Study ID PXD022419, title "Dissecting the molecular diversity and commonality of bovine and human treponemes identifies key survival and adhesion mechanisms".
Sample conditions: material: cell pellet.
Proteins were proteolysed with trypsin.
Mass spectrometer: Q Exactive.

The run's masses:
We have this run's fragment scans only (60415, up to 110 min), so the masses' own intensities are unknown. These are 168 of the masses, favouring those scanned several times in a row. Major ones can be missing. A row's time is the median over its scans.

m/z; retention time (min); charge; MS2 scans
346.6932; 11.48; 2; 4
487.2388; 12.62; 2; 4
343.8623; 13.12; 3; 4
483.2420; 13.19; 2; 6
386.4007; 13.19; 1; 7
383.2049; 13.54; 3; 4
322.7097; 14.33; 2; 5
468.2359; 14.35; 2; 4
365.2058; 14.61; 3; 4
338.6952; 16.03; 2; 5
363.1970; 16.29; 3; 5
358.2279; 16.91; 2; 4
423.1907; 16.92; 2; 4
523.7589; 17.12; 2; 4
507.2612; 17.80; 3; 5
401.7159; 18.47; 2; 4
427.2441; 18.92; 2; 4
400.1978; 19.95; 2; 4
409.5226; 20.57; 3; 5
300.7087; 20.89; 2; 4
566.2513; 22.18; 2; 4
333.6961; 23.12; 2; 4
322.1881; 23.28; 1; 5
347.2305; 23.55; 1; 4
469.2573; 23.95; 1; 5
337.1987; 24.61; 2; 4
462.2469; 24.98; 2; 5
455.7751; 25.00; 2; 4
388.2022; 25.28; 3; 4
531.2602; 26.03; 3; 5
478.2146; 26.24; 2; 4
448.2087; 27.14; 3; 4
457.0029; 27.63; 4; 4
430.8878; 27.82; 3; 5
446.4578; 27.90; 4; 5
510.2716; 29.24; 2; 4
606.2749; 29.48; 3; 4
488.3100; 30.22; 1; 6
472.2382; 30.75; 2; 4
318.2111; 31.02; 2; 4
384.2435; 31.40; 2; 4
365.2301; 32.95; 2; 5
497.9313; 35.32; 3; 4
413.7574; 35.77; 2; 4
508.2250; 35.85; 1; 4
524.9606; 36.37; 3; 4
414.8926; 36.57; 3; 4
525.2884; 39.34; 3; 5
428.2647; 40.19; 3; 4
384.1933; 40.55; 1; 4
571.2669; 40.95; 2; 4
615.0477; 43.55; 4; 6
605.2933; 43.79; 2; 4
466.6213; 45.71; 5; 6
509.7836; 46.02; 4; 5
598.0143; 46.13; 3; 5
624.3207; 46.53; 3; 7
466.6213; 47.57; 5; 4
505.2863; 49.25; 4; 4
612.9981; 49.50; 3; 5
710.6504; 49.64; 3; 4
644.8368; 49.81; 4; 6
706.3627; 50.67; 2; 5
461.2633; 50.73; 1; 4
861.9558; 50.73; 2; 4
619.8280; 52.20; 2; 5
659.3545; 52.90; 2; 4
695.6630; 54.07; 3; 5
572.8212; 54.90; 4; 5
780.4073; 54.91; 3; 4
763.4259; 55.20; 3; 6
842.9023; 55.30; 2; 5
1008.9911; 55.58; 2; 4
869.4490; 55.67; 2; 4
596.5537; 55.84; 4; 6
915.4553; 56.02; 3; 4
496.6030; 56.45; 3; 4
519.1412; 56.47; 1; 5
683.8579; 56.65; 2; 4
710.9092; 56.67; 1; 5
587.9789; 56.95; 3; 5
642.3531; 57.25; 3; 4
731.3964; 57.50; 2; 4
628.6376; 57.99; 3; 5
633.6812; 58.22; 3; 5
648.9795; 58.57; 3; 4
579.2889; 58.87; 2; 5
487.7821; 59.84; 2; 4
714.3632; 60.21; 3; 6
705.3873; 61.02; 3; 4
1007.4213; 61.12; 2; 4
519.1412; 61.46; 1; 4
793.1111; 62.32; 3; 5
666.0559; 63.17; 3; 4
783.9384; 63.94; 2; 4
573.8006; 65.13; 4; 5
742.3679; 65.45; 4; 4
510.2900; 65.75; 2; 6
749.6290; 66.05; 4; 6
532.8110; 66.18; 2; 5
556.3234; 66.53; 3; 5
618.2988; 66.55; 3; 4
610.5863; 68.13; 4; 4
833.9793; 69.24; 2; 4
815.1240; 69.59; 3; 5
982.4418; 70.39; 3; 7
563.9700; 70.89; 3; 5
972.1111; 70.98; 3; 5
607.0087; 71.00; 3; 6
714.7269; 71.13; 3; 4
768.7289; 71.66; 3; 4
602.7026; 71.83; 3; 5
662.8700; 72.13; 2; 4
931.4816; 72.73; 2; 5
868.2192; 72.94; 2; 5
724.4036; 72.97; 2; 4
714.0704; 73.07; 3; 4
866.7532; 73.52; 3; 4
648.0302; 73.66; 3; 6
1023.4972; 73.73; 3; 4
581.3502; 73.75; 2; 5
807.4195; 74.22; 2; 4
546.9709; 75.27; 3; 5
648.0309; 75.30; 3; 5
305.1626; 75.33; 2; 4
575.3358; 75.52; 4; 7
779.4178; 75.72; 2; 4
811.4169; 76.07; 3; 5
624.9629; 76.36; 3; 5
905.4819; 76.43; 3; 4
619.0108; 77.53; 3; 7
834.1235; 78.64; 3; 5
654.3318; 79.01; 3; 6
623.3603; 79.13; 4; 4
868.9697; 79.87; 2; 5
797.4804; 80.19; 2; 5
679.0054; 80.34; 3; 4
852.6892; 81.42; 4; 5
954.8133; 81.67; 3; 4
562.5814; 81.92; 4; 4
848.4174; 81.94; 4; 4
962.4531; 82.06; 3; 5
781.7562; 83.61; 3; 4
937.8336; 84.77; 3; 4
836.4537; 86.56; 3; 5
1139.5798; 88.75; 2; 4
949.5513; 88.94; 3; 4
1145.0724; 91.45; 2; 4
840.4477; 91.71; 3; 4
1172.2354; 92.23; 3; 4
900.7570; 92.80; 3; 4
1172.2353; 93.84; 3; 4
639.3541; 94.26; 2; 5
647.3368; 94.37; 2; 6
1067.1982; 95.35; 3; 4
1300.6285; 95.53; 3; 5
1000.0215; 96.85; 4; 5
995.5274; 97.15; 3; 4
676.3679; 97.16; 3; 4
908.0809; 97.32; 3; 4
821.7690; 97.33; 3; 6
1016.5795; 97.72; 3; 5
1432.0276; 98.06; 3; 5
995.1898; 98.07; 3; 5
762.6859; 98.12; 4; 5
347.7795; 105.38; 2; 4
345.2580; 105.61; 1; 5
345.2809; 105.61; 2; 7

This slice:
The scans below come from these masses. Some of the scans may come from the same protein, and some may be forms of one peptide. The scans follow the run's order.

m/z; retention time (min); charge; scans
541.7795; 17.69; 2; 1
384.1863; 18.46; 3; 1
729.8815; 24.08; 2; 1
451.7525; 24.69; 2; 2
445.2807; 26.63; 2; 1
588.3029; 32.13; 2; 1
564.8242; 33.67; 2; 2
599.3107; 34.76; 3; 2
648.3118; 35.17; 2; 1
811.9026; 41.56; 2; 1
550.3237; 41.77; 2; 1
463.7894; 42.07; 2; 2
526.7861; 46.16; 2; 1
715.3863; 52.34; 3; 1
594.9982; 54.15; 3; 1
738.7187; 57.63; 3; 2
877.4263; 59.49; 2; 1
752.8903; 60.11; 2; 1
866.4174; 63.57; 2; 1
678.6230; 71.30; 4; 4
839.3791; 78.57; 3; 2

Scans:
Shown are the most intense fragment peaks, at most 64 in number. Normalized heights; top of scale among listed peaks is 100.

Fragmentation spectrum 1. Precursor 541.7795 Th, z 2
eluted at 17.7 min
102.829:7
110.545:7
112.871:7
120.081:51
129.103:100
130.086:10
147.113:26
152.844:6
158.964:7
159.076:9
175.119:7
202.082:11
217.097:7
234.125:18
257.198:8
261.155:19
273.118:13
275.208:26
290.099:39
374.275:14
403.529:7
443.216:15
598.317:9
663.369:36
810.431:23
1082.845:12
Call: ASNFSSDVKK
Est. probability: 0.99
Protein: FecR domain-containing protein (FUT82_09700, A0A0B7GVK9, Treponema phagedenis)
Fragment annotation: 129.10 is y1-H2O+; 120.08 is imm. F; 290.10 is int SSD; 663.37 is y6+; 275.21 is y2+; 147.11 is y1+; 810.43 is y7+; 374.28 is y3+; 273.12 is b3+; 202.08 is int SN; 130.09 is y1-NH3+; 159.08 is b2+; 257.20 is y2-H2O+

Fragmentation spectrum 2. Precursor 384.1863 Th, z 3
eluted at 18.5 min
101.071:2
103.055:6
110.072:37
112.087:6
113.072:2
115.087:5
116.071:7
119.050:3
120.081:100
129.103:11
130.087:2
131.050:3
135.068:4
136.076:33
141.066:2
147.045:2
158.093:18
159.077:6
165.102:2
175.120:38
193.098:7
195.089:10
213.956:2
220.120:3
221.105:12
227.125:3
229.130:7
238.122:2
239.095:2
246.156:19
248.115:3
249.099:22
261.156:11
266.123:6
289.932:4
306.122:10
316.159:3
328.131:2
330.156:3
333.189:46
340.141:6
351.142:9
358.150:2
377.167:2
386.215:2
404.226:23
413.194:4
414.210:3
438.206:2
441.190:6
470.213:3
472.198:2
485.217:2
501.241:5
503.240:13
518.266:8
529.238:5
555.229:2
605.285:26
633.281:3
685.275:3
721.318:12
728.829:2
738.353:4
Call: FQHGYNASAR
Est. probability: 0.99
Protein: Flagellar hook-associated protein 1 (flgK, A0A0B7GSY7, Treponema phagedenis)
Fragment annotation: 120.08 is imm. F; 333.19 is y3+; 175.12 is y1+; 110.07 is imm. H; 136.08 is imm. Y; 605.29 is a5+; 404.23 is y4+; 246.16 is y2+; 158.09 is y1-NH3+; 721.32 is y7-NH3+; 195.09 is int HG; 518.27 is y5+; 229.13 is y2-NH3+; 266.12 is int QH; 112.09 is imm. R-NH3; 159.08 is int AS; 501.24 is y5-NH3+; 738.35 is y7+; 413.19 is b3+; 633.28 is b5+; 470.21 is b4+; 316.16 is y3-NH3+; 386.22 is y4-H2O+; 472.20 is int HGYN; 358.15 is int HGY; 438.21 is y8++; 101.07 is imm. Q; 141.07 is int AS-H2O

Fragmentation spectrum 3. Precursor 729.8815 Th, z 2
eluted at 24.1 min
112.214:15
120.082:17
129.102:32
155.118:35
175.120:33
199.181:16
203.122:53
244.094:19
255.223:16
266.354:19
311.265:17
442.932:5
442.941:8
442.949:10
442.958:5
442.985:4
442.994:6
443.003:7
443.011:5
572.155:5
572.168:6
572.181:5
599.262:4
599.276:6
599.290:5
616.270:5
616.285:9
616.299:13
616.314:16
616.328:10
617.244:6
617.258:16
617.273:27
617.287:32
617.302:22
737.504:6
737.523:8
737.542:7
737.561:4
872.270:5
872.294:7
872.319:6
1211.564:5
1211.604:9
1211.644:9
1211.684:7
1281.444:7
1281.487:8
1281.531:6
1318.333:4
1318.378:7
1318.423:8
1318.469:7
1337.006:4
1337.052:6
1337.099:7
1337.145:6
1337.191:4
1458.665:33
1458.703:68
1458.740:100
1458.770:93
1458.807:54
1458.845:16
Call: unknown

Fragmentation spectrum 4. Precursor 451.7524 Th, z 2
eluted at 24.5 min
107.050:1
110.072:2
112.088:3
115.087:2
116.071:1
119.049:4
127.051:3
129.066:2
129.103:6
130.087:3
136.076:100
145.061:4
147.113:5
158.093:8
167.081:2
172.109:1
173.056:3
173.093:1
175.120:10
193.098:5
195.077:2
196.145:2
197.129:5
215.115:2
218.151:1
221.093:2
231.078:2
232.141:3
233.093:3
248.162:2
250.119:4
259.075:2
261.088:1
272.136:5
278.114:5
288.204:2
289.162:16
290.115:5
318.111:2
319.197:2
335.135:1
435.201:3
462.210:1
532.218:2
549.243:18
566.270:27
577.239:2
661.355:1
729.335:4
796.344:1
Call: QINDLTAK
Est. probability: 0.90
Protein: Flagellar hook-associated protein 1 (flgK, A0A0B7GSY7, Treponema phagedenis)
Fragment annotation: 129.10 is y1-H2O+; 147.11 is y1+; 130.09 is y1-NH3+; 319.20 is y3+; 661.36 is y6+; 218.15 is y2+

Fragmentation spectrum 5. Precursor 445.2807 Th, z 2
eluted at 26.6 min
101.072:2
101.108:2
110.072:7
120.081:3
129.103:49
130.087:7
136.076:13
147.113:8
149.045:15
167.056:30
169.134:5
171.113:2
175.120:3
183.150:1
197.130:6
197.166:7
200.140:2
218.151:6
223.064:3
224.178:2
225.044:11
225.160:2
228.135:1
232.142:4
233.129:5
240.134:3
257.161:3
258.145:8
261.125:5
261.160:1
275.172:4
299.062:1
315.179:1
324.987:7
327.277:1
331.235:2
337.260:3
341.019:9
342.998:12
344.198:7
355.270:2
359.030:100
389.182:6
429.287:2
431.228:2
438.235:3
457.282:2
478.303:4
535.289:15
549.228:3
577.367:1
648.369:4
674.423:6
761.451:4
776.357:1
Call: KSPVFLAK
Est. probability: 0.90
Protein: FecR domain-containing protein (FUT82_09700, A0A0B7GVK9, Treponema phagedenis)
Fragment annotation: 129.10 is y1-H2O+; 147.11 is y1+; 130.09 is y1-NH3+; 218.15 is y2+; 674.42 is y6+; 761.45 is y7+; 478.30 is y4+; 120.08 is imm. F; 101.11 is a1+; 331.24 is y3+; 200.14 is y2-H2O+; 577.37 is y5+
Likely interfering peptide: KLLPYQK (2+), giving 275.17 is y2+; 355.27 is b3+; 438.24 is y3+; 535.29 is y4+; 648.37 is y5+

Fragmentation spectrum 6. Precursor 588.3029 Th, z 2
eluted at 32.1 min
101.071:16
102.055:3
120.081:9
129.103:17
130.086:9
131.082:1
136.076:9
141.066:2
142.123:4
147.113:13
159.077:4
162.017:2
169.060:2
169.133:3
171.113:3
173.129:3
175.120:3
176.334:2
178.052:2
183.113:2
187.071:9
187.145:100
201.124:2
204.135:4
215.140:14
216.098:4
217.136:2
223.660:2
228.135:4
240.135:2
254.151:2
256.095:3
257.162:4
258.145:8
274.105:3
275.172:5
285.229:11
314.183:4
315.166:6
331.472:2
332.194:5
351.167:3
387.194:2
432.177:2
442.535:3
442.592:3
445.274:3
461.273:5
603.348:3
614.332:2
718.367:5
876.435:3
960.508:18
Call: EGLSADSAIQGK
Est. probability: 0.99
Protein: FecR domain-containing protein (FUT82_09700, A0A0B7GVK9, Treponema phagedenis)
Fragment annotation: 129.10 is y1-H2O+; 101.07 is imm. Q; 147.11 is y1+; 187.07 is b2+; 130.09 is y1-NH3+; 315.17 is y3-NH3+; 718.37 is y7+; 332.19 is y3+; 314.18 is y3-H2O+; 204.14 is y2+; 159.08 is a2+; 445.27 is y4+; 102.06 is a1+; 603.35 is y6+; 876.44 is y9+; 387.19 is b4+; 169.06 is b2-H2O+

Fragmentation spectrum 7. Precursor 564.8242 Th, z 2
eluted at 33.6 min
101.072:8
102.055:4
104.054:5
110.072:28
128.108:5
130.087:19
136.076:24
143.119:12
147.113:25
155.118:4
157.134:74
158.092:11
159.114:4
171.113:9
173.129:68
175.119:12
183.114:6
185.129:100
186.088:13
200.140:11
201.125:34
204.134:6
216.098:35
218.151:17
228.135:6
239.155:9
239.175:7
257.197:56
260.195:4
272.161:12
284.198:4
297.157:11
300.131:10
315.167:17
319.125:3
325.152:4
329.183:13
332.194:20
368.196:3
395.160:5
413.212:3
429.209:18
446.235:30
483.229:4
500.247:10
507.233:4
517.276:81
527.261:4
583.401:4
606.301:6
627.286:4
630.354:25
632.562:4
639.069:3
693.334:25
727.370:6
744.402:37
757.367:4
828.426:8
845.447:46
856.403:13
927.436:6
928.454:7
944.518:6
Call: LAVTNIANNAK
Est. probability: 0.99
Protein: FecR domain-containing protein (FUT82_09700, A0A0B7GVK9, Treponema phagedenis)
Fragment annotation: 185.13 is b2+; 517.28 is y5+; 157.13 is a2+; 845.45 is y8+; 744.40 is y7+; 216.10 is int TN; 201.13 is y2-NH3+; 446.24 is y4+; 147.11 is y1+; 630.35 is y6+; 332.19 is y3+; 130.09 is y1-NH3+; 429.21 is y4-NH3+; 315.17 is y3-NH3+; 218.15 is y2+; 329.18 is int TNI; 186.09 is int AN; 143.12 is int AV-CO; 200.14 is y2-H2O+; 158.09 is int AN-CO; 300.13 is int ANN; 500.25 is y5-NH3+; 171.11 is int AV; 828.43 is y8-NH3+; 228.14 is int NI; 944.52 is y9+; 727.37 is y7-NH3+; 284.20 is b3+; 413.21 is int NIAN
Likely interfering peptide: SIAYSVTAC(cam)R (2+), giving 175.12 is y1+; 272.16 is b3+; 507.23 is y4+; 606.30 is y5+; 693.33 is y6+; 856.40 is y7+; 927.44 is y8+

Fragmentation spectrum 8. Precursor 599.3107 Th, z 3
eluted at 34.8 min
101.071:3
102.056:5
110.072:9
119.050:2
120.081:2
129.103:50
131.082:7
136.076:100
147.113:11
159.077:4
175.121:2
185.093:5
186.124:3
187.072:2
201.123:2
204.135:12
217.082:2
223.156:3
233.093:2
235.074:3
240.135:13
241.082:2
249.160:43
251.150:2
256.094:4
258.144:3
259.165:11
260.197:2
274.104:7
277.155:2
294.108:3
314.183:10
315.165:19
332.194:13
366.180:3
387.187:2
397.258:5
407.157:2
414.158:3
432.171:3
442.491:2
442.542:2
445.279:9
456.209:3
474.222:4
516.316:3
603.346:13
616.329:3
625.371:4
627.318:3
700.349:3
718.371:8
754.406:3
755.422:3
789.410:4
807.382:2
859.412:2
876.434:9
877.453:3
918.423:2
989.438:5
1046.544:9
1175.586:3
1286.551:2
Compared with scan 6, the neutral mass is about 620.32 Da heavier. Recurring here: that scan's y1+, y2+, y3+, y4+, y6+, y7+ and y9+. Moved by the same mass: that scan's b2+ to 807.38 (b7+ here).
Call: LYSEKEGLSADSAIQGK
Est. probability: 0.99
Protein: FecR domain-containing protein (FUT82_09700, A0A0B7GVK9, Treponema phagedenis)
Fragment annotation: 136.08 is imm. Y; 129.10 is y1-H2O+; 249.16 is a2+; 315.17 is y3-NH3+; 332.19 is y3+; 240.14 is int EK-H2O; 603.35 is y6+; 204.14 is y2+; 147.11 is y1+; 314.18 is y3-H2O+; 445.28 is y4+; 876.43 is y9+; 1046.54 is y11+; 718.37 is y7+; 274.10 is int SAD; 131.08 is int SA-CO; 102.06 is imm. E; 256.09 is int SAD-H2O; 159.08 is int SA; 474.22 is int SEKE; 789.41 is y8+; 258.14 is int EK; 186.12 is y2-H2O+; 1175.59 is y12+; 101.07 is imm. Q; 700.35 is y7-H2O+; 516.32 is y5+; 217.08 is int SE; 807.38 is b7+; 277.16 is b2+; 859.41 is y9-NH3+; 187.07 is int EG; 201.12 is int LS; 387.19 is int EKE

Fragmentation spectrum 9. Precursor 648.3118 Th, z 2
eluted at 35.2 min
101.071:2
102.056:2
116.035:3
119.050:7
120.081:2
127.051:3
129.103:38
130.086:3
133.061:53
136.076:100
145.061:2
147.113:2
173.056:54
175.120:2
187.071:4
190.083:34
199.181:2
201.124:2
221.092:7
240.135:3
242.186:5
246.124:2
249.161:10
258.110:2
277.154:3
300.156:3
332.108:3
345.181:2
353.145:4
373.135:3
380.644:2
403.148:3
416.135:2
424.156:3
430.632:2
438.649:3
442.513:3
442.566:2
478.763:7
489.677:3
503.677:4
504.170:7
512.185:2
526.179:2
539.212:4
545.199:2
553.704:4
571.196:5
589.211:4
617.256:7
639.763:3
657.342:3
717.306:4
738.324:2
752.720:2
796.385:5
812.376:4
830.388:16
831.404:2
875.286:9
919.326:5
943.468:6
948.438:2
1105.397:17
Call: IKTDDAGELYGN
Est. probability: 0.90
Protein: FecR domain-containing protein (FUT82_09700, A0A0B7GVK9, Treponema phagedenis)
Fragment annotation: 136.08 is imm. Y; 173.06 is y2-NH3+; 133.06 is y1+; 190.08 is y2+; 830.39 is b8+; 249.16 is int LY-CO; 221.09 is int YG; 943.47 is b9+; 242.19 is b2+; 187.07 is int DA; 812.38 is b8-H2O+; 353.15 is y3+; 332.11 is int TDD; 277.15 is int LY; 300.16 is int GEL; 403.15 is int TDDA; 116.04 is y1-NH3+; 373.14 is int DAGE; 102.06 is imm. E; 258.11 is int AGE

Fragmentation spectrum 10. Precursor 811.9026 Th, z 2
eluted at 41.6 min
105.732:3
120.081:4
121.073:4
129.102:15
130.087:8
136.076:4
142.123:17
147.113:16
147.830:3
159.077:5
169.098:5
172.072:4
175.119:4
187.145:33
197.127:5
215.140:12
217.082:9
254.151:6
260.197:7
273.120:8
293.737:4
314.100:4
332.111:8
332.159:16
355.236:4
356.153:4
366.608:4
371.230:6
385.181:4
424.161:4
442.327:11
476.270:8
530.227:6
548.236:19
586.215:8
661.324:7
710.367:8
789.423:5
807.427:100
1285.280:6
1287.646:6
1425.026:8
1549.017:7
Call: ITGNTDDVPAYSEIK
Est. probability: 0.90
Protein: FecR domain-containing protein (FUT82_09700, A0A0B7GVK9, Treponema phagedenis)
Fragment annotation: 807.43 is y7+; 187.15 is a2+; 548.24 is int PAYSE; 332.16 is int PAY; 147.11 is y1+; 129.10 is y1-H2O+; 215.14 is b2+; 217.08 is int TD; 710.37 is y6+; 476.27 is y4+; 130.09 is y1-NH3+; 332.11 is int TDD; 273.12 is int TGN; 661.32 is int PAYSEI; 260.20 is y2+; 371.23 is y3-H2O+; 254.15 is b3-H2O+; 169.10 is int PA; 789.42 is y7-H2O+; 159.08 is int TG; 197.13 is b2-H2O+; 172.07 is int GN; 136.08 is imm. Y; 314.10 is int TDD-H2O

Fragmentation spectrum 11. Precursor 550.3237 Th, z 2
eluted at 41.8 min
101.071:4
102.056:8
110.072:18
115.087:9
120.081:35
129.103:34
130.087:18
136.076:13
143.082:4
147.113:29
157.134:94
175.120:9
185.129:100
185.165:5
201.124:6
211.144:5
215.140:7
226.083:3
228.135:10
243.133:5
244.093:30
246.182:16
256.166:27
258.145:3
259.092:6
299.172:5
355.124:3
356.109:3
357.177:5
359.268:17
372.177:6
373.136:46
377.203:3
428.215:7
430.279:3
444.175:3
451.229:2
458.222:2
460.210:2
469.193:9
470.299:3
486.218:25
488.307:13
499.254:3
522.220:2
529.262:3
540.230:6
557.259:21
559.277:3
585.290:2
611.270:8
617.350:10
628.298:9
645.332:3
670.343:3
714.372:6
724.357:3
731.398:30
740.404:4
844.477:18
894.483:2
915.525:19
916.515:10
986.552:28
Call: IAALNEEIVK
Est. probability: 0.99
Protein: Flagellar hook-associated protein 1 (flgK, A0A0B7GSY7, Treponema phagedenis)
Fragment annotation: 185.13 is b2+; 157.13 is a2+; 373.14 is int NEE; 129.10 is y1-H2O+; 244.09 is int NE; 731.40 is y6+; 147.11 is y1+; 986.55 is y9+; 256.17 is b3+; 486.22 is int LNEE; 915.53 is y8+; 844.48 is y7+; 130.09 is y1-NH3+; 359.27 is y3+; 246.18 is y2+; 488.31 is y4+; 617.35 is y5+; 228.14 is int LN; 115.09 is int AA-CO; 102.06 is imm. E; 428.22 is int ALNE; 215.14 is int EI-CO; 259.09 is int EE; 372.18 is int EEI; 714.37 is y6-NH3+; 357.18 is int LNE; 243.13 is int EI; 299.17 is int ALN; 143.08 is int AA; 470.30 is y4-H2O+; 355.12 is int NEE-H2O; 226.08 is int NE-H2O; 724.36 is b7-NH3+

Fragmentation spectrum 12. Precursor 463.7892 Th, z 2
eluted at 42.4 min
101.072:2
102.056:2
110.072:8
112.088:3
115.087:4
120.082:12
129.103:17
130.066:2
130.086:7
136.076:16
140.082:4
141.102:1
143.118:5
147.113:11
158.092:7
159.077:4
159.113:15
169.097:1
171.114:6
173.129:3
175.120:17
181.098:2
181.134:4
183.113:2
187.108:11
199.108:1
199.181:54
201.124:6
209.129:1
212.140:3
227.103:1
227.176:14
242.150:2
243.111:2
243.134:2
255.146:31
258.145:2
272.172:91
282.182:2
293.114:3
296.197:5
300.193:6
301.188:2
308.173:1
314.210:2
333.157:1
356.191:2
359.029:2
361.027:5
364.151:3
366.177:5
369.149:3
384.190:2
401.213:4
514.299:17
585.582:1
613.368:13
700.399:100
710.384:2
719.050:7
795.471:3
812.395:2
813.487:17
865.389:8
Call: ILSVIEPR
Est. probability: 0.99
Protein: FecR domain-containing protein (FUT82_09700, A0A0B7GVK9, Treponema phagedenis)
Fragment annotation: 700.40 is y6+; 272.17 is y2+; 199.18 is a2+; 255.15 is y2-NH3+; 175.12 is y1+; 514.30 is y4+; 813.49 is y7+; 159.11 is int SV-CO; 227.18 is b2+; 613.37 is y5+; 187.11 is int SV; 158.09 is y1-NH3+; 201.12 is int LS; 300.19 is int LSV; 296.20 is b3-H2O+; 401.21 is y3+; 173.13 is int LS-CO; 112.09 is imm. R-NH3; 795.47 is y7-H2O+; 282.18 is int LSV-H2O; 102.06 is imm. E; 183.11 is int LS-H2O; 243.13 is int IE; 314.21 is b3+; 384.19 is y3-NH3+; 169.10 is int SV-H2O; 199.11 is int EP-CO; 227.10 is int EP

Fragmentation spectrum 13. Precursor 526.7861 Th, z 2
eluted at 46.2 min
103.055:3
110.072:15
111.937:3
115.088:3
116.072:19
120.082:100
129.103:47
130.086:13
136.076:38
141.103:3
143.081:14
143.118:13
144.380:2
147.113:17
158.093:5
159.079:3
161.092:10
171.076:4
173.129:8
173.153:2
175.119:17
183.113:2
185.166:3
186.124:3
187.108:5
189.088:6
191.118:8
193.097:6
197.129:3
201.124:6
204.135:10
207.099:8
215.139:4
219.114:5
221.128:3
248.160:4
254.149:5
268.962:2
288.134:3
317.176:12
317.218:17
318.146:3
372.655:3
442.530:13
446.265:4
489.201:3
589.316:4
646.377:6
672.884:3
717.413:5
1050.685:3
Call: STFASIELGK
Est. probability: 0.99
Protein: Flagellar hook-associated protein 1 (flgK, A0A0B7GSY7, Treponema phagedenis)
Fragment annotation: 120.08 is imm. F; 129.10 is y1-H2O+; 317.22 is y3+; 147.11 is y1+; 130.09 is y1-NH3+; 204.14 is y2+; 161.09 is a2+; 646.38 is y6+; 189.09 is b2+; 717.41 is y7+; 187.11 is y2-NH3+; 171.08 is b2-H2O+; 446.27 is y4+; 318.15 is b3-H2O+; 186.12 is y2-H2O+

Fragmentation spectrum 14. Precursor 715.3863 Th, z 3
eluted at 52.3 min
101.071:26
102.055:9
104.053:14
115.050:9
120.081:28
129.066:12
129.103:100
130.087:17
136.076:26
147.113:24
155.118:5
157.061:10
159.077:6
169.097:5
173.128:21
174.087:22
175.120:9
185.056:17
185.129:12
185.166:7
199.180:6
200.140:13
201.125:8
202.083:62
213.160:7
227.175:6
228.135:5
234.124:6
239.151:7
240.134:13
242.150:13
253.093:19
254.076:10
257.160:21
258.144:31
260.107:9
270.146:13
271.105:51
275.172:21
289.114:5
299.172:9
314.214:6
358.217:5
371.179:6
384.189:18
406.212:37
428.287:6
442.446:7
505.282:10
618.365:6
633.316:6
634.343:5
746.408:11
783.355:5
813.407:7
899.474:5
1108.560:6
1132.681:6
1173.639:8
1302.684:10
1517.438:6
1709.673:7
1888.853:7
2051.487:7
Call: NSSLLAGAKEEQGLQLVMQK
Est. probability: 0.90
Protein: FecR domain-containing protein (FUT82_09700, A0A0B7GVK9, Treponema phagedenis)
Fragment annotation: 129.10 is y1-H2O+; 202.08 is b2+; 271.11 is b3-H2O+; 406.21 is y3+; 258.14 is y2-NH3+; 101.07 is imm. Q; 147.11 is y1+; 174.09 is a2+; 257.16 is y2-H2O+; 275.17 is y2+; 384.19 is b4-H2O+; 130.09 is y1-NH3+; 185.06 is b2-NH3+; 104.05 is imm. M; 242.15 is int LAG; 1302.68 is y11+; 505.28 is y4+; 299.17 is int QGL; 102.06 is imm. E; 1173.64 is y10+; 618.37 is y5+; 289.11 is b3+

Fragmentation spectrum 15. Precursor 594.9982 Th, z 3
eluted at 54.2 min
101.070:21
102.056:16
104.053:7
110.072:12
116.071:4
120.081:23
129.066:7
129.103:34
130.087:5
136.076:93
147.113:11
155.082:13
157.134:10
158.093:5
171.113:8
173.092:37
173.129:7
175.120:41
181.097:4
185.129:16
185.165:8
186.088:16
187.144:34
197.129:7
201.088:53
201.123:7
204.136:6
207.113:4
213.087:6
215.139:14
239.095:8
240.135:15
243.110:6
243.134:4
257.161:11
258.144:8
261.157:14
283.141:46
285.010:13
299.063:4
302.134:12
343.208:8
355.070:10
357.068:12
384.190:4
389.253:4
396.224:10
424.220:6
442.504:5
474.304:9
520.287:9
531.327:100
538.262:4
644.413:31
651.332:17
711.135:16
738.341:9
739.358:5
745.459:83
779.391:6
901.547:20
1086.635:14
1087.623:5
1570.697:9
Call: AETPGQIGQGVTIGSIVR
Est. probability: 0.99
Protein: Flagellar hook-associated protein 1 (flgK, A0A0B7GSY7, Treponema phagedenis)
Fragment annotation: 531.33 is y5+; 745.46 is y7+; 201.09 is b2+; 283.14 is int PGQ; 175.12 is y1+; 173.09 is a2+; 644.41 is y6+; 101.07 is imm. Q; 901.55 is y9+; 102.06 is imm. E; 240.14 is int GVT-H2O; 1086.64 is y11+; 302.13 is b3+; 257.16 is y2-NH3+; 396.22 is int PGQI; 474.30 is y4+; 258.14 is int GVT; 243.11 is int GQG; 158.09 is y1-NH3+; 384.19 is int TPGQ
Likely interfering peptide: LAAYYGAGYLAENYGGK (3+), giving 147.11 is y1+; 185.13 is b2+; 204.14 is y2+; 261.16 is y3+; 424.22 is y4+; 538.26 is y5+; 738.34 is y7+

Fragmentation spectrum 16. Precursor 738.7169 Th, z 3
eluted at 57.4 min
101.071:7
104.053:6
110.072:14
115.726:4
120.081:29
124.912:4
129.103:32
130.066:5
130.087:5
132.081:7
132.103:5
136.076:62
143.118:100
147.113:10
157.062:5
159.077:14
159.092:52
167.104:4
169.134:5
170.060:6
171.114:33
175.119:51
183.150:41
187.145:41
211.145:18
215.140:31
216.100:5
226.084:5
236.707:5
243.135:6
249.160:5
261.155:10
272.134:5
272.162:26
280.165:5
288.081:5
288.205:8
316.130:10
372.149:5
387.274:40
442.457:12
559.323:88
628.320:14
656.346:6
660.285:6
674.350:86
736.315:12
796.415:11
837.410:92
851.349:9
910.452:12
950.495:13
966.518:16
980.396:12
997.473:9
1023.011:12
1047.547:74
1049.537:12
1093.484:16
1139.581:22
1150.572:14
Call: AVWDRPLQNSPIYN(deam)GDVIR
Est. probability: 0.99
Protein: FecR domain-containing protein (FUT82_09700, A0A0B7GVK9, Treponema phagedenis)
Fragment annotation: 143.12 is a2+; 837.41 is y7+; 559.32 is y5+; 674.35 is y6+; 1047.55 is y9+; 136.08 is imm. Y; 159.09 is imm. W; 175.12 is y1+; 183.15 is int PL-CO; 387.27 is y3+; 171.11 is b2+; 211.15 is int PL; 966.52 is b8+; 1150.57 is b10-NH3+; 628.32 is b5+; 950.50 is y8+; 288.21 is y2+; 101.07 is imm. Q; 656.35 is y6-H2O+; 288.08 is int N(deam)GD; 280.17 is y5++; 272.13 is int DR

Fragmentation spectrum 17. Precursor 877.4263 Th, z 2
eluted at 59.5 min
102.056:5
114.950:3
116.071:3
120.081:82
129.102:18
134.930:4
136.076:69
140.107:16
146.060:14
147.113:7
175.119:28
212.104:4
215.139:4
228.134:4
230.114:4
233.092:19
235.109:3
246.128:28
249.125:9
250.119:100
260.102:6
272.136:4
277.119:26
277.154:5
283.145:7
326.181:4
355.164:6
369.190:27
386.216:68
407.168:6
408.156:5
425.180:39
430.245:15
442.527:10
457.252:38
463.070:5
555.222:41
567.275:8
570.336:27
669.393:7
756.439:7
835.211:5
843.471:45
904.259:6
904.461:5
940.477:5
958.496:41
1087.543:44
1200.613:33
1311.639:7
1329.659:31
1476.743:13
Call: NYFELEDSSVLAPNR
Est. probability: 0.99
Protein: FecR domain-containing protein (FUT82_09700, A0A0B7GVK9, Treponema phagedenis)
Fragment annotation: 250.12 is a2+; 120.08 is imm. F; 136.08 is imm. Y; 386.22 is y3+; 843.47 is y8+; 1087.54 is y10+; 958.50 is y9+; 425.18 is b3+; 457.25 is y4+; 1200.61 is y11+; 1329.66 is y12+; 175.12 is y1+; 369.19 is y3-NH3+; 570.34 is y5+; 277.12 is int FE; 1476.74 is y13+; 249.13 is int FE-CO; 1311.64 is y12-H2O+; 756.44 is y7+; 260.10 is b2-H2O+; 407.17 is b3-H2O+; 940.48 is y9-H2O+; 102.06 is imm. E; 408.16 is b3-NH3+; 212.10 is int PN; 272.14 is y2-NH3+

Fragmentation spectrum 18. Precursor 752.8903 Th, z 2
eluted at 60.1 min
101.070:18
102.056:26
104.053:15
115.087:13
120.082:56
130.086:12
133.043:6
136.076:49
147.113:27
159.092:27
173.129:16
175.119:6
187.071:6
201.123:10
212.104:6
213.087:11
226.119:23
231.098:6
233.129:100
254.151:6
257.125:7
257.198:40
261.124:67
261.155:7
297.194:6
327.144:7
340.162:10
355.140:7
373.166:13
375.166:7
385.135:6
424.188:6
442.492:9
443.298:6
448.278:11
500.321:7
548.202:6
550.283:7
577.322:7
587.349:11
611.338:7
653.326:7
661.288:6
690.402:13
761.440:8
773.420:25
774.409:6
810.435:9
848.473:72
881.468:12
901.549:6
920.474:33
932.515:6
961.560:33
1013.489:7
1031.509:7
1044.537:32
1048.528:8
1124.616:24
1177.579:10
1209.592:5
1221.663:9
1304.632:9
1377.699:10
Call: VTPYYAFISAASSK
Est. probability: 0.90
Protein: FecR domain-containing protein (FUT82_09700, A0A0B7GVK9, Treponema phagedenis)
Fragment annotation: 120.08 is imm. F; 136.08 is imm. Y; 1044.54 is y10+; 147.11 is y1+; 173.13 is a2+; 130.09 is y1-NH3+; 881.47 is y9+; 201.12 is b2+; 810.44 is y8+; 550.28 is y6+; 424.19 is int PYY
Likely interfering peptide: QGWEGLTESPQNC(cam)FSIEQFGESGPAKK (4+), giving 443.30 is y4+; 500.32 is y5+; 587.35 is y6+; 773.42 is y8+; 1177.58 is y11+; 1377.70 is y13+

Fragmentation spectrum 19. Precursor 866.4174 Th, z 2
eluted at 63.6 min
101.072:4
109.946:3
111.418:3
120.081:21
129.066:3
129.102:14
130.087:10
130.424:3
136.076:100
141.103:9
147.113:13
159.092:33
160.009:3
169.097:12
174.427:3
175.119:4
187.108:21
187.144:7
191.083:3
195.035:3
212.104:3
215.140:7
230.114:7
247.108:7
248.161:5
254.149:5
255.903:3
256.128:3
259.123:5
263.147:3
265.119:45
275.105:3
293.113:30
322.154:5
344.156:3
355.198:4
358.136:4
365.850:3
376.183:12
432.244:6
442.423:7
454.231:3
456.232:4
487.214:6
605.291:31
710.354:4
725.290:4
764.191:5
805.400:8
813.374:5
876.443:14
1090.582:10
Call: EYYWTIASITQNDK
Est. probability: 0.99
Protein: FecR domain-containing protein (FUT82_09700, A0A0B7GVK9, Treponema phagedenis)
Fragment annotation: 136.08 is imm. Y; 265.12 is a2+; 159.09 is imm. W; 605.29 is y5+; 293.11 is b2+; 876.44 is y8+; 129.10 is y1-H2O+; 147.11 is y1+; 376.18 is y3+; 130.09 is y1-NH3+; 1090.58 is y10+; 805.40 is y7+; 215.14 is int TI; 230.11 is int TQ; 187.14 is int TI-CO; 487.21 is y4-NH3+; 725.29 is b5-H2O+; 358.14 is int QND; 101.07 is imm. Q; 212.10 is int TQ-H2O; 344.16 is int TQN; 275.11 is b2-H2O+

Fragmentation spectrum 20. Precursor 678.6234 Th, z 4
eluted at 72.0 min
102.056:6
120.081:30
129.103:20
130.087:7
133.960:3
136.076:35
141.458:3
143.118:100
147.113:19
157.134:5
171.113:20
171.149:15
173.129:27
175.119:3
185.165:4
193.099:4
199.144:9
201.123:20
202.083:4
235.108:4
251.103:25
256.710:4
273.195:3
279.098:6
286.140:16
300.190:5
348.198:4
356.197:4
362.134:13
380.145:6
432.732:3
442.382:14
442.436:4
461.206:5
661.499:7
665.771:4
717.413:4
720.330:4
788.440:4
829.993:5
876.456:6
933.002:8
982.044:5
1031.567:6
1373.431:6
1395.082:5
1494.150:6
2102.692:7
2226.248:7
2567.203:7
Call: none found

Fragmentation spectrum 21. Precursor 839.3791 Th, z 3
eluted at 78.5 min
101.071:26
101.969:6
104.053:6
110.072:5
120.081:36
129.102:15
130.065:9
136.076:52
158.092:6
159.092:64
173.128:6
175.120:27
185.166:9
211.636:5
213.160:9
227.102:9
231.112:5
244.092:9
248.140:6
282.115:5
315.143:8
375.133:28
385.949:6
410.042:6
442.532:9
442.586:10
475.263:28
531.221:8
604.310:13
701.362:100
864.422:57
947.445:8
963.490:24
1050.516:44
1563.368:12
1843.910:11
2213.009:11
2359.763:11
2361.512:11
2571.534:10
Call: MDQFWDSWQELSVYPESAAAR
Est. probability: 0.90
Protein: Flagellar hook-associated protein 1 (flgK, A0A0B7GSY7, Treponema phagedenis)
Fragment annotation: 701.36 is y7+; 159.09 is imm. W; 864.42 is y8+; 136.08 is imm. Y; 1050.52 is y10+; 120.08 is imm. F; 475.26 is y5+; 375.13 is b3+; 175.12 is y1+; 101.07 is imm. Q; 963.49 is y9+; 604.31 is y6+; 227.10 is int PE; 244.09 is int DQ; 531.22 is int SWQE; 315.14 is int WQ; 104.05 is imm. M; 158.09 is y1-NH3+

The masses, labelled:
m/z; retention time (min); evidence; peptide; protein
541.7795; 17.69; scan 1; ASNFSSDVKK; FecR domain-containing protein (A0A0B7GVK9)
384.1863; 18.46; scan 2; FQHGYNASAR; flgK
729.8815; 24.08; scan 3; unlabelled; -
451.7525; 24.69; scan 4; QINDLTAK; flgK
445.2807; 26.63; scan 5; KSPVFLAK; FecR domain-containing protein (A0A0B7GVK9)
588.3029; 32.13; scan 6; EGLSADSAIQGK; FecR domain-containing protein (A0A0B7GVK9)
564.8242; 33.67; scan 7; LAVTNIANNAK; FecR domain-containing protein (A0A0B7GVK9)
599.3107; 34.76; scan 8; LYSEKEGLSADSAIQGK; FecR domain-containing protein (A0A0B7GVK9)
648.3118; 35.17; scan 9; IKTDDAGELYGN; FecR domain-containing protein (A0A0B7GVK9)
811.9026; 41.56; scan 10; ITGNTDDVPAYSEIK; FecR domain-containing protein (A0A0B7GVK9)
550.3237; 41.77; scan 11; IAALNEEIVK; flgK
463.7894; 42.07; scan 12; ILSVIEPR; FecR domain-containing protein (A0A0B7GVK9)
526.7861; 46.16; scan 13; STFASIELGK; flgK
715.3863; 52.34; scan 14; NSSLLAGAKEEQGLQLVMQK; FecR domain-containing protein (A0A0B7GVK9)
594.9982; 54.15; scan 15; AETPGQIGQGVTIGSIVR; flgK
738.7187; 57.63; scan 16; AVWDRPLQNSPIYN(deam)GDVIR; FecR domain-containing protein (A0A0B7GVK9)
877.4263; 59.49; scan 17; NYFELEDSSVLAPNR; FecR domain-containing protein (A0A0B7GVK9)
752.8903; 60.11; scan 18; VTPYYAFISAASSK; FecR domain-containing protein (A0A0B7GVK9)
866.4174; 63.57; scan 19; EYYWTIASITQNDK; FecR domain-containing protein (A0A0B7GVK9)
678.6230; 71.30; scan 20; unlabelled; -
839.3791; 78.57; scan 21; MDQFWDSWQELSVYPESAAAR; flgK

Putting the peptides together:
- Scans 1, 5, 6, 7, 8, 9, 10, 12, 14, 16, 17, 18 and 19: 13 peptides of FecR domain-containing protein (FUT82_09700, A0A0B7GVK9, Treponema phagedenis). These scans cover residues 72-90, 156-175, 209-219, 253-262, 284-300, 380-393, 463-499, 579-593, 749-756 and 916-927 of its 927 residues.
- Scans 2, 4, 11, 13, 15 and 21: 6 peptides of Flagellar hook-associated protein 1 (flgK, A0A0B7GSY7, Treponema phagedenis). These scans cover residues 2-11, 57-74, 120-140, 178-195 and 598-607 of its 625 residues.